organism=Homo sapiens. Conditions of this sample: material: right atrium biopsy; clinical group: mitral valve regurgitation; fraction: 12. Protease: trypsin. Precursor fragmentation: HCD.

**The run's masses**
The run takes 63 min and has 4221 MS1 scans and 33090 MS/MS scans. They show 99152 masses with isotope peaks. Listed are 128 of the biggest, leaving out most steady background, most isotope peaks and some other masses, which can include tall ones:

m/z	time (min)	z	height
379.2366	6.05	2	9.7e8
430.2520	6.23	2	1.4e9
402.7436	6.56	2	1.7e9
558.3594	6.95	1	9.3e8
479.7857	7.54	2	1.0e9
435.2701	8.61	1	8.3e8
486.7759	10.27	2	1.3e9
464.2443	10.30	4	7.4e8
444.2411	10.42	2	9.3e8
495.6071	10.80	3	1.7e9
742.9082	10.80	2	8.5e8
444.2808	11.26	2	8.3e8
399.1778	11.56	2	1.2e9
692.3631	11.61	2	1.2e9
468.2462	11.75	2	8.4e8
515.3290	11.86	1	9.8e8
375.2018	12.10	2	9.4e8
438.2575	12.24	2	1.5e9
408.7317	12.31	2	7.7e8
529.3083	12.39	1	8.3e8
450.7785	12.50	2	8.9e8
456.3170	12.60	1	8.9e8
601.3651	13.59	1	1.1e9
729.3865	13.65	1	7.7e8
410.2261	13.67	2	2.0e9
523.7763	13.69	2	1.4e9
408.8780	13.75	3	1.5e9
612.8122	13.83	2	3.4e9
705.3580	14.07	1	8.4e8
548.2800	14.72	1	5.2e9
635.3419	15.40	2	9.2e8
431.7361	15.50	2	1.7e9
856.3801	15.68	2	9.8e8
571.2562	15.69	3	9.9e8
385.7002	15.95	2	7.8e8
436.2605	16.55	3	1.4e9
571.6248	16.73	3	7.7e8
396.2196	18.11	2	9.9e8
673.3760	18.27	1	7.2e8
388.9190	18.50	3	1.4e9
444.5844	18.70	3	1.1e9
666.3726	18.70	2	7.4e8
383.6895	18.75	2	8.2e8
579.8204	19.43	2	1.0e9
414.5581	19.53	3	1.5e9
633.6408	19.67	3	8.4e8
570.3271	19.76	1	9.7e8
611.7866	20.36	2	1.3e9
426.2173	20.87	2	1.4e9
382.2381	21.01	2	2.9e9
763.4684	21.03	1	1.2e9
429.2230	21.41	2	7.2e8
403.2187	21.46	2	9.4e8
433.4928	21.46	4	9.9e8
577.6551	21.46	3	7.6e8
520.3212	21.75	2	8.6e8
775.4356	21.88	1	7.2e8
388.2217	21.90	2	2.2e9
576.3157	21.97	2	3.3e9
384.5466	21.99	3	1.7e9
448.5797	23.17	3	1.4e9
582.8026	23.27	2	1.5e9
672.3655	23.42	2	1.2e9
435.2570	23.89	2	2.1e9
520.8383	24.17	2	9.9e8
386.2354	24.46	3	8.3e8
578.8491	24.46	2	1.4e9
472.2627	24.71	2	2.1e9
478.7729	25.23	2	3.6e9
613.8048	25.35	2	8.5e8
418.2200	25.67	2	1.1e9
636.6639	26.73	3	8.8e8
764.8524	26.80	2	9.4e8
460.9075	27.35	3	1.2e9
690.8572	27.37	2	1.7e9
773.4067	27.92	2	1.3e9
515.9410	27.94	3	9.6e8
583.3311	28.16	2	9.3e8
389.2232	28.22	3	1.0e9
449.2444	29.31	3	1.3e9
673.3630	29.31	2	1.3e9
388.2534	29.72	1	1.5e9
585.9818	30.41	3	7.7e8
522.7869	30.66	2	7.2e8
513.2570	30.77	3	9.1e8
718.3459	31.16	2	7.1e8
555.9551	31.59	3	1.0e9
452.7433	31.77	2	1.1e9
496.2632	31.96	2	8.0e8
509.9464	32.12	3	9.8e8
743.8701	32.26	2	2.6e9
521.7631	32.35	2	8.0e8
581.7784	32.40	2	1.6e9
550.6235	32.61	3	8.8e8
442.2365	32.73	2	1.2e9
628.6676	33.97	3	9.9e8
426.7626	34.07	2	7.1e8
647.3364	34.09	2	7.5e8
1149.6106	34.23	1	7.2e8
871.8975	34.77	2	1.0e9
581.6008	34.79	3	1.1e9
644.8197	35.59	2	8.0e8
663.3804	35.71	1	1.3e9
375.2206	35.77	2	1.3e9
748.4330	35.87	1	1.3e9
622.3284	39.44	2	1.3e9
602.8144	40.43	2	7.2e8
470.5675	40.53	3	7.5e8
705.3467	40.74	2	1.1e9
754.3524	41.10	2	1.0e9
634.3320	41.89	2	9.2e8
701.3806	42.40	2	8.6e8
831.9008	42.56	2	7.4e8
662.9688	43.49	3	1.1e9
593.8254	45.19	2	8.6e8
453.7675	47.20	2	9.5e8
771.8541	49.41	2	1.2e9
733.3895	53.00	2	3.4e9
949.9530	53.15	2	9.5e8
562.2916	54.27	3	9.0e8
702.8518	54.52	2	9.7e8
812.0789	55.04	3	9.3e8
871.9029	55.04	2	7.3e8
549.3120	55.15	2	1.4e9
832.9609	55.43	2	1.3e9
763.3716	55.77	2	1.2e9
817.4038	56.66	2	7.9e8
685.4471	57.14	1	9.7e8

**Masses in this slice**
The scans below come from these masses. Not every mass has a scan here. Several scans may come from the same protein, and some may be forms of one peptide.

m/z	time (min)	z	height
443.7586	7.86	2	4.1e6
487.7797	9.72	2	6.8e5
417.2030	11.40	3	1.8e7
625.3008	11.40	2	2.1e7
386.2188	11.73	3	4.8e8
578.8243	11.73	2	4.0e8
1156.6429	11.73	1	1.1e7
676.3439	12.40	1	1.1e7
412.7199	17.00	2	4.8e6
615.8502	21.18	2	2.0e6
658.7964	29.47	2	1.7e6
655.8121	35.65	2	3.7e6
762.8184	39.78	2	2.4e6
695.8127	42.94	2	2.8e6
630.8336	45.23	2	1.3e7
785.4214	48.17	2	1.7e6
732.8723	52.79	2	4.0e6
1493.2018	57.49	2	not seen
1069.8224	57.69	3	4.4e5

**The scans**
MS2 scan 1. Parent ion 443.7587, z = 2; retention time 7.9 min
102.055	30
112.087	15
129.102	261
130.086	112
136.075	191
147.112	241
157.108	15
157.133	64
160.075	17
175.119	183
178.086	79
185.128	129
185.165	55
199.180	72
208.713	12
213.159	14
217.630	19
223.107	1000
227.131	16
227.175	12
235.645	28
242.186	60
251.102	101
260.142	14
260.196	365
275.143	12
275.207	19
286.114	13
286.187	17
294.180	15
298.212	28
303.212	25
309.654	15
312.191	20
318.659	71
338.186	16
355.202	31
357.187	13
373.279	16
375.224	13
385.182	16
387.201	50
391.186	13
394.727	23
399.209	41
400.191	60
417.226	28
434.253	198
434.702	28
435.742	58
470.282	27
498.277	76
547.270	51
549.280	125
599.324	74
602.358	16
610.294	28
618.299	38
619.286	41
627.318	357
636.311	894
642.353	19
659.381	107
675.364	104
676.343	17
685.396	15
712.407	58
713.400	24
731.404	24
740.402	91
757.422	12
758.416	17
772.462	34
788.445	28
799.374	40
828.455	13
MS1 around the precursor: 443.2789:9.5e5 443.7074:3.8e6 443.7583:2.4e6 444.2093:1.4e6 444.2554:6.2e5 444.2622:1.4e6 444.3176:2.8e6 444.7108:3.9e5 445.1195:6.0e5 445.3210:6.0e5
Assignments:
mz,ion
147.112,y1
260.196,y2
399.209,b3
498.277,b4
627.318,b5
740.402,b6
129.102,y1-18
130.086,y1-17
242.186,y2-18
610.294,b5-17
470.282,a4
599.324,a5
712.407,a6
102.055,immonium E
112.087,immonium R-17
Plausible peptides: {"RQNVELK": 0.95}
Protein: Asparaginyl-tRNA synthetase (NARS2, Q96I59)
Probable second peptide in the scan: SYSDMKR [z=2] - y1 175.119, b2 251.102, y2 303.212, y3 434.253, y4 549.280, y5 636.311, y6 799.374

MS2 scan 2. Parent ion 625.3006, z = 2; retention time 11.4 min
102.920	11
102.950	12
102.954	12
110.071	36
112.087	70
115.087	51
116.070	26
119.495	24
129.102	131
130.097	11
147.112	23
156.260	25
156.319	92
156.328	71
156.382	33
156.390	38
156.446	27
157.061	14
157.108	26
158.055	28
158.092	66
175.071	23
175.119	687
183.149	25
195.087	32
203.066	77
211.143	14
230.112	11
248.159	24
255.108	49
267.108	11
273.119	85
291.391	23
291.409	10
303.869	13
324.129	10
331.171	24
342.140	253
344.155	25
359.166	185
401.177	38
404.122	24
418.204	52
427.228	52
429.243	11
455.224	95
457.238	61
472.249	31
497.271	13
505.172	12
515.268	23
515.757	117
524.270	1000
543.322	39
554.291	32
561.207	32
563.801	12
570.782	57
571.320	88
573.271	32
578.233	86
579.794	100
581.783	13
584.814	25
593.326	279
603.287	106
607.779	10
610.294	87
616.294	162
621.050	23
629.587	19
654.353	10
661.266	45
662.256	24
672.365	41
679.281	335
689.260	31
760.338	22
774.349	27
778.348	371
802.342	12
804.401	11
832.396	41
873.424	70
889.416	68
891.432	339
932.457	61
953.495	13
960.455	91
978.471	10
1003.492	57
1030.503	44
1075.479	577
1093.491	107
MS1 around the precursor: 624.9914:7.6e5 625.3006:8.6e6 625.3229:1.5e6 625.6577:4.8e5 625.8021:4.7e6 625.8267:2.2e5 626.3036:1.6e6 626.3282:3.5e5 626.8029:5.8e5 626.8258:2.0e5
Assignments:
mz,ion
175.119,y1
418.204,y4
578.233,y5
679.281,y6
778.348,y7
891.432,y8
524.270,y9^2
581.783,y10^2
203.066,b2
359.166,b3
472.249,b4
571.320,b5
672.365,b6
832.396,b7
889.416,b8
960.455,b9
1075.479,b10
157.108,y1-18
158.092,y1-17
273.119,y2-17
344.155,y3-17
401.177,y4-17
561.207,y5-17
661.266,y6-18
662.256,y6-17
760.338,y7-18
873.424,y8-18
1030.503,y9-17
515.268,y9-18^2
515.757,y9-17^2
573.271,y10-17^2
342.140,b3-17
455.224,b4-17
554.291,b5-17
654.353,b6-18
175.071,a2
331.171,a3
543.322,a5
804.401,a7
932.457,a9
616.294,parent-18^2
404.122,int. C(cam)GAD
112.087,immonium R-17
Plausible peptides: {"SDRIVTC(cam)GADR": 0.99}
Protein: Actin-related protein 2/3 complex subunit 1A (ARPC1A, Q92747)

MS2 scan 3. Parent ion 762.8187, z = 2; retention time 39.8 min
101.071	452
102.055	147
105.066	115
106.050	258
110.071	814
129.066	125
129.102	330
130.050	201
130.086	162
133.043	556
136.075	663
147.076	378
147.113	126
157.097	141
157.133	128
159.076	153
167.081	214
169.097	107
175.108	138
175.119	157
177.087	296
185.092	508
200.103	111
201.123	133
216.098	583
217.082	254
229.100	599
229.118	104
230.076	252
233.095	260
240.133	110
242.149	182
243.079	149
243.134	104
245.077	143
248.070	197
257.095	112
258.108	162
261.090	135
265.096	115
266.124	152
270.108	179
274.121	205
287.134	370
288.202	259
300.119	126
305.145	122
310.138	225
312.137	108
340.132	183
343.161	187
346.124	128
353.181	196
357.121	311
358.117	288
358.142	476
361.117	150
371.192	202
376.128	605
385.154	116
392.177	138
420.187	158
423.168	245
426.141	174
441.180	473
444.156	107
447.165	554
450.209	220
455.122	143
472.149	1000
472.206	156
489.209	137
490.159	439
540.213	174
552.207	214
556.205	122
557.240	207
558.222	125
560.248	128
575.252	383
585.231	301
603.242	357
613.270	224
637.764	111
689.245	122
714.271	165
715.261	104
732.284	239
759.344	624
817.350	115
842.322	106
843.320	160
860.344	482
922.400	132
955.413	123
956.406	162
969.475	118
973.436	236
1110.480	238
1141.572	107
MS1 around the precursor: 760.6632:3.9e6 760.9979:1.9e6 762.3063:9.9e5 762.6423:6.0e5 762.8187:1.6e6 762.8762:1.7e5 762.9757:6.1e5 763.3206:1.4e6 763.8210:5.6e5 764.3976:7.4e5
Assignments:
mz,ion
106.050,y1
177.087,y2
305.145,y3
392.177,y4
552.207,y5
922.400,y8
261.090,b2
490.159,b4
603.242,b5
732.284,b6
860.344,b7
973.436,b8
159.076,y2-18
287.134,y3-18
243.079,b2-18
357.121,b3-18
472.149,b4-18
585.231,b5-18
714.271,b6-18
715.261,b6-17
843.320,b7-17
955.413,b8-18
956.406,b8-17
102.055,a1
233.095,a2
575.252,a5
343.161,int. NDI
353.181,int. IEQ-18
358.117,int. C(cam)SQ-18
361.117,int. MND
371.192,int. IEQ
376.128,int. C(cam)SQ
447.165,int. C(cam)SQA
472.206,int. NDIE
489.209,int. QIC(cam)S
101.071,immonium Q
133.043,immonium C(cam)
Plausible peptides: {"EMNDIEQIC(cam)SQAS": 0.99}
Protein: Xaa-Pro aminopeptidase 3 (XPNPEP3, Q9NQH7)

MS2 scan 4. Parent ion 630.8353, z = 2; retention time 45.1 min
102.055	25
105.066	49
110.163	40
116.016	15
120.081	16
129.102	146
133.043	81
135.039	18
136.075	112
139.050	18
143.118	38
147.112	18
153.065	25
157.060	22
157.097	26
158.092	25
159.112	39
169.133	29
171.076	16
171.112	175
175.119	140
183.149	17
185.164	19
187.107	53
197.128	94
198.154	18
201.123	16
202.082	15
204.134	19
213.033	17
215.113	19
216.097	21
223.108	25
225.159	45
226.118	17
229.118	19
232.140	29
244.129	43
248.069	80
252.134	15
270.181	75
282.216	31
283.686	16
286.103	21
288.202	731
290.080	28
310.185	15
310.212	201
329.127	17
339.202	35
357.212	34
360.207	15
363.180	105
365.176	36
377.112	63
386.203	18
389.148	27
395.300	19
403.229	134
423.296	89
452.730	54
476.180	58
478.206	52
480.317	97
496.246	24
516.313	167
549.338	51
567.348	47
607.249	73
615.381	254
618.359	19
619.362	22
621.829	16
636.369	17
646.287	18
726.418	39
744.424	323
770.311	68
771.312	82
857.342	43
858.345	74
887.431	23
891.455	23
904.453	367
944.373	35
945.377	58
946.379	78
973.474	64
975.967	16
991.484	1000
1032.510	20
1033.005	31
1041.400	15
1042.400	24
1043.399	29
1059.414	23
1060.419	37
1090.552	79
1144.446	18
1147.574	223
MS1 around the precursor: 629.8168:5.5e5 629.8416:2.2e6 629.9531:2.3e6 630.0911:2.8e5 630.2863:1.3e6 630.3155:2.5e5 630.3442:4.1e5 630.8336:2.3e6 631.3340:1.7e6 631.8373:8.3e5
Assignments:
mz,ion
175.119,y1
288.202,y2
403.229,y3
516.313,y4
615.381,y5
744.424,y6
904.453,y7
452.730,y7^2
991.484,y8
496.246,y8^2
1090.552,y9
1147.574,y10
171.112,b2
270.181,b3
357.212,b4
646.287,b6
158.092,y1-17
386.203,y3-17
726.418,y6-18
887.431,y7-17
339.202,b4-18
143.118,a2
621.829,parent-18^2
129.102,int. GV-28
157.097,int. GV
159.112,int. VS-28
187.107,int. VS
201.123,int. EV-28
226.118,int. GVS-18
229.118,int. EV
244.129,int. GVS
248.069,int. SC(cam)
290.080,int. C(cam)E
377.112,int. SC(cam)E
389.148,int. C(cam)EV
476.180,int. VSC(cam)E
102.055,immonium E
133.043,immonium C(cam)
Plausible peptides: {"LGVSC(cam)EVIDLR": 0.99}
Protein: 2-oxoisovalerate dehydrogenase subunit beta, mitochondrial (BCKDHB, P21953)

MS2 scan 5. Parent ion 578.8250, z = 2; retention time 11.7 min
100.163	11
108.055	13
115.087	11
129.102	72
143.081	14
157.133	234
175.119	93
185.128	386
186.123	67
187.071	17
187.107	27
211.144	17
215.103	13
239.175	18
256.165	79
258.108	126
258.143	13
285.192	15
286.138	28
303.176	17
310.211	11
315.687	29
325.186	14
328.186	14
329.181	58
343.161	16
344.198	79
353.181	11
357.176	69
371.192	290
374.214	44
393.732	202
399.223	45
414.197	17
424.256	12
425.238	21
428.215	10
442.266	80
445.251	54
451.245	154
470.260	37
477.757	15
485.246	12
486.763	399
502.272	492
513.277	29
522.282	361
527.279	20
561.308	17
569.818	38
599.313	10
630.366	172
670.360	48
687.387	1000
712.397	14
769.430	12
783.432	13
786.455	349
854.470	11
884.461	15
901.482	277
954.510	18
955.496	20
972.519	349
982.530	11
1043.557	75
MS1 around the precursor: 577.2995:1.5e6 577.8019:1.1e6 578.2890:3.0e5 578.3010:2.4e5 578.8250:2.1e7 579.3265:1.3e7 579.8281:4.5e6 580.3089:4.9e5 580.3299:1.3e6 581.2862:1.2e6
Assignments:
mz,ion
175.119,y1
303.176,y2
374.214,y3
445.251,y4
502.272,y5
630.366,y6
315.687,y6^2
687.387,y7
344.198,y7^2
786.455,y8
393.732,y8^2
901.482,y9
451.245,y9^2
972.519,y10
486.763,y10^2
1043.557,y11
522.282,y11^2
185.128,b2
256.165,b3
371.192,b4
470.260,b5
527.279,b6
712.397,b8
783.432,b9
854.470,b10
982.530,b11
485.246,y5-17
670.360,y7-17
769.430,y8-17
884.461,y9-17
954.510,y10-18
955.496,y10-17
477.757,y10-18^2
513.277,y11-18^2
353.181,b4-18
157.133,a2
442.266,a5
569.818,parent-18^2
115.087,int. AA-28
143.081,int. AA
186.123,int. GK
187.071,int. AD
187.107,int. DV-28
215.103,int. DV
258.108,int. AAD
285.192,int. VGK
286.138,int. ADV
343.161,int. ADVG
357.176,int. AADV
Plausible peptides: {"LAADVGKGAAQR": 0.99}
Protein: ADP/ATP translocase 1 (SLC25A4, P12235)

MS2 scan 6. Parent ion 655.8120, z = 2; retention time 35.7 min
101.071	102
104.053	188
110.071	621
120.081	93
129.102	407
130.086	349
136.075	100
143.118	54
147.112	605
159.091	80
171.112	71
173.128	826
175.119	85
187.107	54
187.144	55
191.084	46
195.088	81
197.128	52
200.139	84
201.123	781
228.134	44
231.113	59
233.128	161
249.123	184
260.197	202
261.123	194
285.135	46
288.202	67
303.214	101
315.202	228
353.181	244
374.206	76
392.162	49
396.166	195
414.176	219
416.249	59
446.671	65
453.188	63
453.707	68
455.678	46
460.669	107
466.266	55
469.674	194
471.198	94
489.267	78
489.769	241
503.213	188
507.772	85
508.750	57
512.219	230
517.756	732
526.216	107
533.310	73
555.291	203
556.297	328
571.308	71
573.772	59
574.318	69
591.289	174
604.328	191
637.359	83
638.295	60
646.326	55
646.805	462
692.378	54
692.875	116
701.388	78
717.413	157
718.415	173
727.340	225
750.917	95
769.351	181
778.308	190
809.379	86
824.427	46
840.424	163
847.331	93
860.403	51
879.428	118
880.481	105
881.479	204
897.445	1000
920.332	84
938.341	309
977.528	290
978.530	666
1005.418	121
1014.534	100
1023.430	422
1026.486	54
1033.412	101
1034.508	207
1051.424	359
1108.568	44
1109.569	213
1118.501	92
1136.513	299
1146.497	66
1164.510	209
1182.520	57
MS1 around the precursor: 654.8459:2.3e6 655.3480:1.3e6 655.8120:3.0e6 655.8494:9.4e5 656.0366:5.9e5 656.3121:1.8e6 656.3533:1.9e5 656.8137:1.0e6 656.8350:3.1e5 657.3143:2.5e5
Assignments:
mz,ion
147.112,y1
260.197,y2
533.310,y4
727.340,y6
840.424,y7
897.445,y8
1034.508,y9
517.756,y9^2
591.289,y10^2
414.176,b3
471.198,b4
778.308,b7
938.341,b8
469.674,b8^2
1051.424,b9
526.216,b9^2
1164.510,b10
129.102,y1-18
130.086,y1-17
879.428,y8-18
508.750,y9-18^2
396.166,b3-18
453.188,b4-18
920.332,b8-18
460.669,b8-18^2
1033.412,b9-18
1146.497,b10-18
249.123,a2
1023.430,a9
1136.513,a10
646.805,parent-18^2
143.118,int. GL-28
171.112,int. GL
195.088,int. HG
228.134,int. GLG
285.135,int. FH
110.071,immonium H
120.081,immonium F
Plausible peptides: {"EFHGLGDC(cam)IIK plus a sodium ion in place of a proton (+21.982 Da), site not determined": 0.90}
Protein: ADP/ATP translocase 1 (SLC25A4, P12235)

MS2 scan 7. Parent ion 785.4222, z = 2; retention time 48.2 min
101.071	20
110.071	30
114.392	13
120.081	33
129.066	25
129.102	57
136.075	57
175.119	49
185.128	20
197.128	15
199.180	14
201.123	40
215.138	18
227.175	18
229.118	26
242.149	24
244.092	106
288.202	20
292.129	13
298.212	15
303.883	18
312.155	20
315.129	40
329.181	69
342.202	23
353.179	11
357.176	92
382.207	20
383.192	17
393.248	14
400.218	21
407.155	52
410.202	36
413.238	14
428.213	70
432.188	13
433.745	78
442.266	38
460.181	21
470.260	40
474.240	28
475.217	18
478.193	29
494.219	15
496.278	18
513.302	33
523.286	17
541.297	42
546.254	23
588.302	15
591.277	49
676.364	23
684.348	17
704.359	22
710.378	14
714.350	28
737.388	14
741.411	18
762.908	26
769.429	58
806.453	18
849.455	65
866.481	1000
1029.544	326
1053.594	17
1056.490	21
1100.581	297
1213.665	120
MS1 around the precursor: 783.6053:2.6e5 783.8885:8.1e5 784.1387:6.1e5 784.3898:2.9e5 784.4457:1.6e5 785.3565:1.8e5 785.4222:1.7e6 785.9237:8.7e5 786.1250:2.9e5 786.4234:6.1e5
Assignments:
mz,ion
175.119,y1
474.240,y5
769.429,y8
866.481,y9
433.745,y9^2
1029.544,y10
1100.581,y11
1213.665,y12
129.066,b2
244.092,b3
357.176,b4
470.260,b5
541.297,b6
704.359,b7
849.455,y9-17
523.286,b6-18
101.071,a2
329.181,a4
442.266,a5
513.302,a6
676.364,a7
185.128,int. LA
197.128,int. PV
199.180,int. IL-28
201.123,int. DI-28
227.175,int. IL
229.118,int. DI
298.212,int. ILA
342.202,int. DIL
393.248,int. PPVV
413.238,int. ADIL
136.075,immonium Y
Plausible peptides: {"GADILAYPPVVAGGNR": 0.99}
Protein: Xaa-Pro aminopeptidase 3 (XPNPEP3, Q9NQH7)

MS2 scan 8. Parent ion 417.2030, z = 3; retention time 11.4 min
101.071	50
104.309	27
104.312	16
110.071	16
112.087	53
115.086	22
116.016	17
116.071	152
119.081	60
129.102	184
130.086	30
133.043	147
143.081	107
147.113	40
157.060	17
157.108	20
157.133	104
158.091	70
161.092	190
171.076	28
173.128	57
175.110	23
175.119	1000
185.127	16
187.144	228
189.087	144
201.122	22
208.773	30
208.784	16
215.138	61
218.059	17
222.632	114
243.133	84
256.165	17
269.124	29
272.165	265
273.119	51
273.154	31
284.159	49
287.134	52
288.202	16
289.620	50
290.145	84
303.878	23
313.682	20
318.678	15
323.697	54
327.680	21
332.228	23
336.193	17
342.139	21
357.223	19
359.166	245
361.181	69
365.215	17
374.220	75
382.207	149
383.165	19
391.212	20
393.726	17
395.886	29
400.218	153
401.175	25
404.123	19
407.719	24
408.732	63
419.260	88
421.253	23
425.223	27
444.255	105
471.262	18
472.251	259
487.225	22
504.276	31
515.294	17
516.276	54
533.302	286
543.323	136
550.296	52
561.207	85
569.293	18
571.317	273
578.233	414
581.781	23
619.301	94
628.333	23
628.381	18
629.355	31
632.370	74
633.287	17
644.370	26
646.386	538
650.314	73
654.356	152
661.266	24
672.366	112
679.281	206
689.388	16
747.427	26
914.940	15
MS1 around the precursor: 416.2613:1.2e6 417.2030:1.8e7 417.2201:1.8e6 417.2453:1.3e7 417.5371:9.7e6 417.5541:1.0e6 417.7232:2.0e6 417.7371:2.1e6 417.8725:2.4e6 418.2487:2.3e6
The same neutral mass as scan 2, in a different charge state and at about the same time. Recurring here: that scan's b3, b4, b5, b6, y1, y5, y6 and y10^2.
Assignments:
mz,ion
175.119,y1
290.145,y2
361.181,y3
578.233,y5
289.620,y5^2
679.281,y6
581.781,y10^2
359.166,b3
472.251,b4
571.317,b5
672.366,b6
157.108,y1-18
158.091,y1-17
273.119,y2-17
401.175,y4-17
561.207,y5-17
661.266,y6-18
342.139,b3-17
654.356,b6-18
327.680,b6-18^2
444.255,a4
543.323,a5
644.370,a6
404.123,int. C(cam)GAD
112.087,immonium R-17
133.043,immonium C(cam)
Plausible peptides: {"SDRIVTC(cam)GADR": 0.99}
Protein: Actin-related protein 2/3 complex subunit 1A (ARPC1A, Q92747)

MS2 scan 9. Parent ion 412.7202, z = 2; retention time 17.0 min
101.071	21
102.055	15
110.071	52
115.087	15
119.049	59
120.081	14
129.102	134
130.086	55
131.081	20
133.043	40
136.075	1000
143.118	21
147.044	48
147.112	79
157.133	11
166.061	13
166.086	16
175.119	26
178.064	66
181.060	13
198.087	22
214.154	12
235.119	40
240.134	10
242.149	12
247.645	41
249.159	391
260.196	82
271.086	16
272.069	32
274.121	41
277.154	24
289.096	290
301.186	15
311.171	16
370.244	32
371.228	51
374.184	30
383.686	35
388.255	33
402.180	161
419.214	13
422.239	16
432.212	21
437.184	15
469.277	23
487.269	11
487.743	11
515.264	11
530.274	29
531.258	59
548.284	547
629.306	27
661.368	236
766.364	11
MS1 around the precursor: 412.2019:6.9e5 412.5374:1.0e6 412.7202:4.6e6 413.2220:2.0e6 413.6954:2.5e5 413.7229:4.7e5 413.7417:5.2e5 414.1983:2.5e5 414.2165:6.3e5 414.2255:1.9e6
Assignments:
mz,ion
147.112,y1
371.228,b4
531.258,b5
129.102,y1-18
130.086,y1-17
277.154,y2-17
437.184,y3-17
240.134,b3-18
120.081,immonium F
133.043,immonium C(cam)
Plausible peptides: {"ISGLC(cam)FK": 0.40, "another sequence or form": 0.60}
Protein: Otogelin-like protein (OTOGL, Q3ZCN5), if the peptide is right

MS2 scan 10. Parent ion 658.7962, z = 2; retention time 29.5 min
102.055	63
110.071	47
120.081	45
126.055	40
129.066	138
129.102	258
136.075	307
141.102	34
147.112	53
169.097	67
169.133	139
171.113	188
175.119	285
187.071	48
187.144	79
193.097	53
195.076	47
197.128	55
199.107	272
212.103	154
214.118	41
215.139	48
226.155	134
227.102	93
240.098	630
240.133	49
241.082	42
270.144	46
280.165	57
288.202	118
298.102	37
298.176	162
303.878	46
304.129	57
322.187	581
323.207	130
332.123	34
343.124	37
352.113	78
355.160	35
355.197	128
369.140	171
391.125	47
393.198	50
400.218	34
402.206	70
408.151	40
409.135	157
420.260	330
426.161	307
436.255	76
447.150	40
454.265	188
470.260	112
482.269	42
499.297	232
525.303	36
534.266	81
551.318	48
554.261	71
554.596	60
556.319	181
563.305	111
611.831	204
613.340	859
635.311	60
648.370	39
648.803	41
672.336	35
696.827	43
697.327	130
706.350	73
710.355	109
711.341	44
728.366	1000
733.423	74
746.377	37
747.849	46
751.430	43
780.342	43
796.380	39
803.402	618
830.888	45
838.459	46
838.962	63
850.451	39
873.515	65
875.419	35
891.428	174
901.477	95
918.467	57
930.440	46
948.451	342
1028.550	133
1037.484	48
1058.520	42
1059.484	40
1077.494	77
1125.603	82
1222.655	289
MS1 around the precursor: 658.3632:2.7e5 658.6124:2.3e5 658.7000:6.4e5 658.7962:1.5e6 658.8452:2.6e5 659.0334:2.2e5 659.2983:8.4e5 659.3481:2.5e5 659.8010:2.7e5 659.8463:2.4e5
Assignments:
mz,ion
175.119,y1
288.202,y2
499.297,y4
556.319,y5
613.340,y6
728.366,y7
891.428,y8
948.451,y9
1077.494,y10
240.098,b2
369.140,b3
426.161,b4
482.269,y4-17
710.355,y7-18
711.341,y7-17
930.440,y9-18
1059.484,y10-18
352.113,b3-17
408.151,b4-18
409.135,b4-17
212.103,a2
187.071,int. EG
102.055,immonium E
136.075,immonium Y
Plausible peptides: {"(pyro)-QQEGYDGGPNLR": 0.99}
Protein: Leiomodin-2 (LMOD2, Q6P5Q4)

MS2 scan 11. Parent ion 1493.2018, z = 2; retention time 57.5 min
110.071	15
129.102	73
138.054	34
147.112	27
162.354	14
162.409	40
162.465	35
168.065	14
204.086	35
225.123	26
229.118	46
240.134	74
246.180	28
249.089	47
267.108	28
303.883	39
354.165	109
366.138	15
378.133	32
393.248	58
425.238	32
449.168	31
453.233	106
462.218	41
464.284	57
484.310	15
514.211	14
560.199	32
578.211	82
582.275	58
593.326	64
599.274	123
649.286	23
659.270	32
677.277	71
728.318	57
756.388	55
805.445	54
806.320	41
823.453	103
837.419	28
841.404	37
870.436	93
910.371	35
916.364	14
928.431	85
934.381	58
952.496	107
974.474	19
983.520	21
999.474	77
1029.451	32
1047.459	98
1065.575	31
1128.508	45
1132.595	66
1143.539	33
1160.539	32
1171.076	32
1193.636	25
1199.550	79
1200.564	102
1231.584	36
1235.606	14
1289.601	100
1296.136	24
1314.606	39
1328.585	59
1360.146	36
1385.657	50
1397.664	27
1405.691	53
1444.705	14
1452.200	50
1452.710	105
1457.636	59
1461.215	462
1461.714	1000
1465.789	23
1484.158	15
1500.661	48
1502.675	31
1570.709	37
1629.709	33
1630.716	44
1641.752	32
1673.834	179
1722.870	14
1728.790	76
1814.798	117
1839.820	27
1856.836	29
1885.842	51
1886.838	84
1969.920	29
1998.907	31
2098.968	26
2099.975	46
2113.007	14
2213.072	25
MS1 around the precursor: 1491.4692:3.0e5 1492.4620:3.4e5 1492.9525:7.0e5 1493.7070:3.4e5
Assignments:
mz,ion
147.112,y1
462.218,y4
599.274,y5
728.318,y6
841.404,y7
928.431,y8
999.474,y9
1128.508,y10
1199.550,y11
1328.585,y12
1457.636,y13
1570.709,y14
1641.752,y15
1314.606,y23^2
1856.836,b16
129.102,y1-18
1839.820,b16-17
1484.158,parent-17^2
110.071,immonium H
1200.564,y11 13C
Plausible peptides: {"QVEQEKC(cam)ELQAALEEAEASLEHEEGK isolated at M+1": 0.45, "QVEQEKC(cam)EIQAALEEAEASLEHEEGK isolated at M+1": 0.45}
The sequence fits with Ile and with Leu.
Protein: Myosin-2 (MYH2, Q9UKX2) (or a close relative)

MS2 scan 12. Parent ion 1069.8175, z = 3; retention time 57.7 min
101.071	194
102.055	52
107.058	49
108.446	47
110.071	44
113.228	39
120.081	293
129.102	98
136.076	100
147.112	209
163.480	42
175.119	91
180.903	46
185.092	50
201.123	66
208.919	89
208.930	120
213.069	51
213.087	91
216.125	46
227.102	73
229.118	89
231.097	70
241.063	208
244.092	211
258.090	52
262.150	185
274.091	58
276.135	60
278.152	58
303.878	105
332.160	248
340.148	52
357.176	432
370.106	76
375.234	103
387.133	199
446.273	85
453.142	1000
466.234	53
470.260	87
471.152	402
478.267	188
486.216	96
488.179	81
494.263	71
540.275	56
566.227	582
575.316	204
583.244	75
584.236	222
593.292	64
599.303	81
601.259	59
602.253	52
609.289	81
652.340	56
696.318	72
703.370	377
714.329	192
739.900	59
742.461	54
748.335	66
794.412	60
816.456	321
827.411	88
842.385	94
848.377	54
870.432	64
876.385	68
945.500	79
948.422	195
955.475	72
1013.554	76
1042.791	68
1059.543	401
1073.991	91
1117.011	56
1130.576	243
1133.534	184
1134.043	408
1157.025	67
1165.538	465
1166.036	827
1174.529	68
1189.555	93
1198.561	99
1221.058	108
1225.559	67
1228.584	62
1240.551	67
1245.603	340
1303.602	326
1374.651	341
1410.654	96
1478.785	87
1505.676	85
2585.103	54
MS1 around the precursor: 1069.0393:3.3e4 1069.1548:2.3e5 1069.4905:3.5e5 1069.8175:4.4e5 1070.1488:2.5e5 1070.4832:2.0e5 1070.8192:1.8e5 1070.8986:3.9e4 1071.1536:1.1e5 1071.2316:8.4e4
Assignments:
mz,ion
175.119,y1
262.150,y2
375.234,y3
446.273,y4
575.316,y5
703.370,y6
816.456,y7
945.500,y8
1059.543,y9
1130.576,y10
1245.603,y11
1374.651,y12
1505.676,y13
229.118,b2
357.176,b3
470.260,b4
599.303,b5
714.329,b6
827.411,b7
955.475,b8
1198.561,b10
1228.584,y11-17
340.148,b3-17
696.318,b6-18
201.123,a2
486.216,int. DQIE
101.071,immonium Q
102.055,immonium E
Plausible peptides: {"IDQIEDLQDQLEDM(ox)MEDANEIQEALSR": 0.85, "IDQIEDLQDQLEDMM(ox)EDANEIQEALSR": 0.15}
The peaks do not settle the modification site.
Protein: Charged multivesicular body protein 5 (CHMP5, Q9NZZ3)

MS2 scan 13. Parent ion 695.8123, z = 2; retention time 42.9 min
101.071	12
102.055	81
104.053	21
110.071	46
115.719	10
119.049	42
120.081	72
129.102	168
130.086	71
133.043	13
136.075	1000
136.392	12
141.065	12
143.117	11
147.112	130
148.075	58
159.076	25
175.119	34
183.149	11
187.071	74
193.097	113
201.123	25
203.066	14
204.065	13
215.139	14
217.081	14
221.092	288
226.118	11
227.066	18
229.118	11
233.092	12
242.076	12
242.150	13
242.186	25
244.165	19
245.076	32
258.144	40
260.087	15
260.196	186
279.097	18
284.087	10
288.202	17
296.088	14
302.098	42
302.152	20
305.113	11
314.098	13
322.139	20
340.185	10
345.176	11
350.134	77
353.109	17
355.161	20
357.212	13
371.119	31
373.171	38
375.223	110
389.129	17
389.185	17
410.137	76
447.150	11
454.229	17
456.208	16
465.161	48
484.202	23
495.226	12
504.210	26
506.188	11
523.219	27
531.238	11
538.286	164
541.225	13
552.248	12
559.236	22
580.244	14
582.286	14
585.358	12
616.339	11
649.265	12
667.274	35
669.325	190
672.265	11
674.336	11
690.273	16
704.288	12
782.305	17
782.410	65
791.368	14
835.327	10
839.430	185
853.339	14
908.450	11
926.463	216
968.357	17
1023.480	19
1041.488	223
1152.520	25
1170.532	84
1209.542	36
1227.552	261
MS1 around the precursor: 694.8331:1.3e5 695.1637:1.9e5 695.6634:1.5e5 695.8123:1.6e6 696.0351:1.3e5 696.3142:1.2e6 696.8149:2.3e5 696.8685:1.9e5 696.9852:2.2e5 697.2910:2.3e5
Assignments:
mz,ion
147.112,y1
260.196,y2
375.223,y3
538.286,y4
669.325,y5
782.410,y6
839.430,y7
926.463,y8
1041.488,y9
1170.532,y10
1227.552,y11
221.092,b2
350.134,b3
465.161,b4
853.339,b8
129.102,y1-18
130.086,y1-17
242.186,y2-18
357.212,y3-18
908.450,y8-18
1023.480,y9-18
1152.520,y10-18
1209.542,y11-18
447.150,b4-18
704.288,b7-18
835.327,b8-18
193.097,a2
322.139,a3
159.076,int. GE-28
187.071,int. GE
201.123,int. DL-28
203.066,int. DS
217.081,int. ED-28
227.066,int. ED-18
229.118,int. DL
242.076,int. DSG-18
245.076,int. ED
258.144,int. SGL
260.087,int. DSG
279.097,int. YD
284.087,int. GED-18
302.098,int. GED
302.152,int. GLM
373.171,int. DSGL
389.129,int. GEDS
389.185,int. SGLM
410.137,int. MYD
523.219,int. LMYD
102.055,immonium E
104.053,immonium M
136.075,immonium Y
Plausible peptides: {"YGEDSGLMYDLK": 0.99}
Protein: Histidine--tRNA ligase, mitochondrial (HARS2, P49590)

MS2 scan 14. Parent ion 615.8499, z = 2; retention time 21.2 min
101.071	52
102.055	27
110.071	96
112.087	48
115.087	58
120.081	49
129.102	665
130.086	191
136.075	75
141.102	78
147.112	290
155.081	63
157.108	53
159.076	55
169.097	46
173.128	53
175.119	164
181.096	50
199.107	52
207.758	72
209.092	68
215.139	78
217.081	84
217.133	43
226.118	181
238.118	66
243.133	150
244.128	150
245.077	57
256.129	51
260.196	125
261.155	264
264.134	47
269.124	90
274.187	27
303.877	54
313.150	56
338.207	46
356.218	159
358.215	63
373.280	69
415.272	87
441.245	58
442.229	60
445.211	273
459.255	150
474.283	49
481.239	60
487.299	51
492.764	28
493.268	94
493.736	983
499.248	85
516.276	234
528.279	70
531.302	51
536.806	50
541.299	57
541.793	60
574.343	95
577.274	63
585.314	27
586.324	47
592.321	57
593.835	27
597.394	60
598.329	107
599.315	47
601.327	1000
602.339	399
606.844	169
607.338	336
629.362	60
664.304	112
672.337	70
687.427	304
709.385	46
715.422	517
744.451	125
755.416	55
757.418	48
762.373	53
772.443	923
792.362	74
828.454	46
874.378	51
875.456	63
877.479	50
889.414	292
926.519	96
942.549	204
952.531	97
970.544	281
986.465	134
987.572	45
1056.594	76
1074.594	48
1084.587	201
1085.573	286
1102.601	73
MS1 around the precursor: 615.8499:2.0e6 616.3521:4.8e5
Assignments:
mz,ion
147.112,y1
261.155,y2
459.255,y4
516.276,y5
629.362,y6
757.418,y8
828.454,y9
1074.594,y11
474.283,b4
531.302,b5
602.339,b6
715.422,b7
358.215,b7^2
772.443,b8
970.544,b10
1084.587,b11
129.102,y1-18
130.086,y1-17
244.128,y2-17
441.245,y4-18
442.229,y4-17
499.248,y5-17
585.314,b6-17
755.416,b8-17
952.531,b10-18
574.343,a6
687.427,a7
744.451,a8
942.549,a10
1056.594,a11
606.844,parent-18^2
607.338,parent-17^2
238.118,int. GPT-18
256.129,int. GPT
313.150,int. PTN
112.087,immonium R-17
120.081,immonium F
Plausible peptides: {"RFVAGALGPTNK": 0.99}
Protein: Methionine synthase (MTR, Q99707)

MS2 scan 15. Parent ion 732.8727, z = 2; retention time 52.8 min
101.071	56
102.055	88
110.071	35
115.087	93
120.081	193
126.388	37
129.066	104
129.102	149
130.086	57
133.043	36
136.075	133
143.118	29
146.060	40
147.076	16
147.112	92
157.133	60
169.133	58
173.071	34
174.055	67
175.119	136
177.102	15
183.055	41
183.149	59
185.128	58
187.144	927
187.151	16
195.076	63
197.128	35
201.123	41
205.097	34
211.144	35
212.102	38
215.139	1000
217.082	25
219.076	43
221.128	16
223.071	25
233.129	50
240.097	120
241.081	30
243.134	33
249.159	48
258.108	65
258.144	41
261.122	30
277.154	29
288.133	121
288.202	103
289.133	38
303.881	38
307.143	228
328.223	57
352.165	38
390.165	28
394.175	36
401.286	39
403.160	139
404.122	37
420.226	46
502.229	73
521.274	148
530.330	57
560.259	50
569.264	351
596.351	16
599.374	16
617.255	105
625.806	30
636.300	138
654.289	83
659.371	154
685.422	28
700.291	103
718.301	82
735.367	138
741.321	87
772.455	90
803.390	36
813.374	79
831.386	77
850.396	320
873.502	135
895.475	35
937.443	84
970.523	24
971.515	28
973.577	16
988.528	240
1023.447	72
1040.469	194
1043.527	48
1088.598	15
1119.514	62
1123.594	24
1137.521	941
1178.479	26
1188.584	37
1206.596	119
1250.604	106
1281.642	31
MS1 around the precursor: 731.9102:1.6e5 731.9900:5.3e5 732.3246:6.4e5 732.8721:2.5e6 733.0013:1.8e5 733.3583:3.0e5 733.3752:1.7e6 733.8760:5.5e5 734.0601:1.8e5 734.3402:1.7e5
Assignments:
mz,ion
147.112,y1
307.143,y2
420.226,y3
521.274,y4
636.300,y5
735.367,y6
850.396,y7
1040.469,y8
1137.521,y9
569.264,y9^2
1250.604,y10
625.806,y10^2
215.139,b2
328.223,b3
129.102,y1-18
130.086,y1-17
289.133,y2-18
1023.447,y8-17
1119.514,y9-18
560.259,y9-18^2
197.128,b2-18
187.144,a2
183.149,int. IP-28
211.144,int. IP
217.082,int. DT
288.133,int. PW(kyn)
403.160,int. PW(kyn)D
502.229,int. PW(kyn)DV
617.255,int. PW(kyn)DVD
718.301,int. PW(kyn)DVDT
133.043,immonium C(cam)
Plausible peptides: {"TIIPW(kyn)DVDTIC(cam)K": 0.90}
Protein: 2-oxoisovalerate dehydrogenase subunit beta, mitochondrial (BCKDHB, P21953)

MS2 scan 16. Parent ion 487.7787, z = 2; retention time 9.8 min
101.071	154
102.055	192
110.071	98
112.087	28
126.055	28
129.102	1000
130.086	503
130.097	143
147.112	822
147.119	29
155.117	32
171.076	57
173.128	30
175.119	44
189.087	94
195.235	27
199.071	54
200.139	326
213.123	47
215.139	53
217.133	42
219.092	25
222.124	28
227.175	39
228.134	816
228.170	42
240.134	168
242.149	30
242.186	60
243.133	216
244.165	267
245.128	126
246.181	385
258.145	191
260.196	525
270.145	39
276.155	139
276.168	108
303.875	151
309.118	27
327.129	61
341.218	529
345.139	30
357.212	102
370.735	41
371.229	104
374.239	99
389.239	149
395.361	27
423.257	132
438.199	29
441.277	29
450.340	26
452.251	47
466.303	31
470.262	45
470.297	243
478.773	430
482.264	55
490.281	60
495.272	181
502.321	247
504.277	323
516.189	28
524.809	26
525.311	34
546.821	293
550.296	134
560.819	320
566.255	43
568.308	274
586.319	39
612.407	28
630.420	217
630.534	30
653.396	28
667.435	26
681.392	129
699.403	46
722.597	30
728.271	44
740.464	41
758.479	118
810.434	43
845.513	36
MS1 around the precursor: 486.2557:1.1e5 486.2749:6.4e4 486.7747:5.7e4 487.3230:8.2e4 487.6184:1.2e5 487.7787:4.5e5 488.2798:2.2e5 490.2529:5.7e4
Assignments:
mz,ion
147.112,y1
276.155,y2
389.239,y3
502.321,y4
630.420,y5
758.479,y6
845.513,y7
423.257,y7^2
345.139,b3
586.319,b5
699.403,b6
129.102,y1-18
130.086,y1-17
258.145,y2-18
371.229,y3-18
612.407,y5-18
740.464,y6-18
370.735,y6-18^2
199.071,b2-18
327.129,b3-18
568.308,b5-18
681.392,b6-18
810.434,b7-18
102.055,a1
189.087,a2
478.773,parent-18^2
101.071,immonium Q
Plausible peptides: {"ESQKLLEK": 0.99}
Protein: Leiomodin-2 (LMOD2, Q6P5Q4)

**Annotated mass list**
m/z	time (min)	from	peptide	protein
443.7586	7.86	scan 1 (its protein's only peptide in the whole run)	RQNVELK	NARS2 (rests on one peptide)
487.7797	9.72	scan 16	ESQKLLEK	LMOD2
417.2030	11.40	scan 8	SDRIVTC(cam)GADR	ARPC1A
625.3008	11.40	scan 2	SDRIVTC(cam)GADR	ARPC1A
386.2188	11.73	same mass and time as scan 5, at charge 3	LAADVGKGAAQR	SLC25A4
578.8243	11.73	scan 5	LAADVGKGAAQR	SLC25A4
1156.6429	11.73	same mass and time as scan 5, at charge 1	LAADVGKGAAQR	SLC25A4
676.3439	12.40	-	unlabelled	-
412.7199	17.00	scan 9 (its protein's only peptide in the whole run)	ISGLC(cam)FK (only a guess)	OTOGL, if the peptide is right (rests on one peptide)
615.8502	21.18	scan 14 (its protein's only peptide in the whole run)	RFVAGALGPTNK	MTR (rests on one peptide)
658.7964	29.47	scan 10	(pyro)-QQEGYDGGPNLR	LMOD2
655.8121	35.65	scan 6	EFHGLGDC(cam)IIK, carrying a sodium ion in place of a proton (+21.982 Da) at an undetermined site	SLC25A4
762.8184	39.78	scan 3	EMNDIEQIC(cam)SQAS	XPNPEP3
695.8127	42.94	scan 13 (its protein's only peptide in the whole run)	YGEDSGLMYDLK	HARS2 (rests on one peptide)
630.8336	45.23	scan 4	LGVSC(cam)EVIDLR	BCKDHB
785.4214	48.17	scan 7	GADILAYPPVVAGGNR	XPNPEP3
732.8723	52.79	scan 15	TIIPW(kyn)DVDTIC(cam)K	BCKDHB
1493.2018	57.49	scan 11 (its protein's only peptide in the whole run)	QVEQEKC(cam)ELQAALEEAEASLEHEEGK isolated at M+1 (I or L uncertain)	MYH2 (or a close relative) (rests on one peptide)
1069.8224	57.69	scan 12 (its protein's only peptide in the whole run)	IDQIEDLQDQLEDM(ox)MEDANEIQEALSR (site uncertain)	CHMP5 (rests on one peptide)

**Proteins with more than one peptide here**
- Scans 3 and 7: 2 peptides of Xaa-Pro aminopeptidase 3 (XPNPEP3, Q9NQH7). These scans cover residues 294-309 and 495-507 of its 507 residues.
- Scans 4 and 15: 2 peptides of 2-oxoisovalerate dehydrogenase subunit beta, mitochondrial (BCKDHB, P21953). These scans cover residues 295-317 of its 392 residues.
- Scans 5 and 6: 2 peptides of ADP/ATP translocase 1 (SLC25A4, P12235). These scans cover residues 141-163 of its 298 residues.
- Scans 10 and 16: 2 peptides of Leiomodin-2 (LMOD2, Q6P5Q4). These scans cover residues 76-83 and 365-376 of its 547 residues.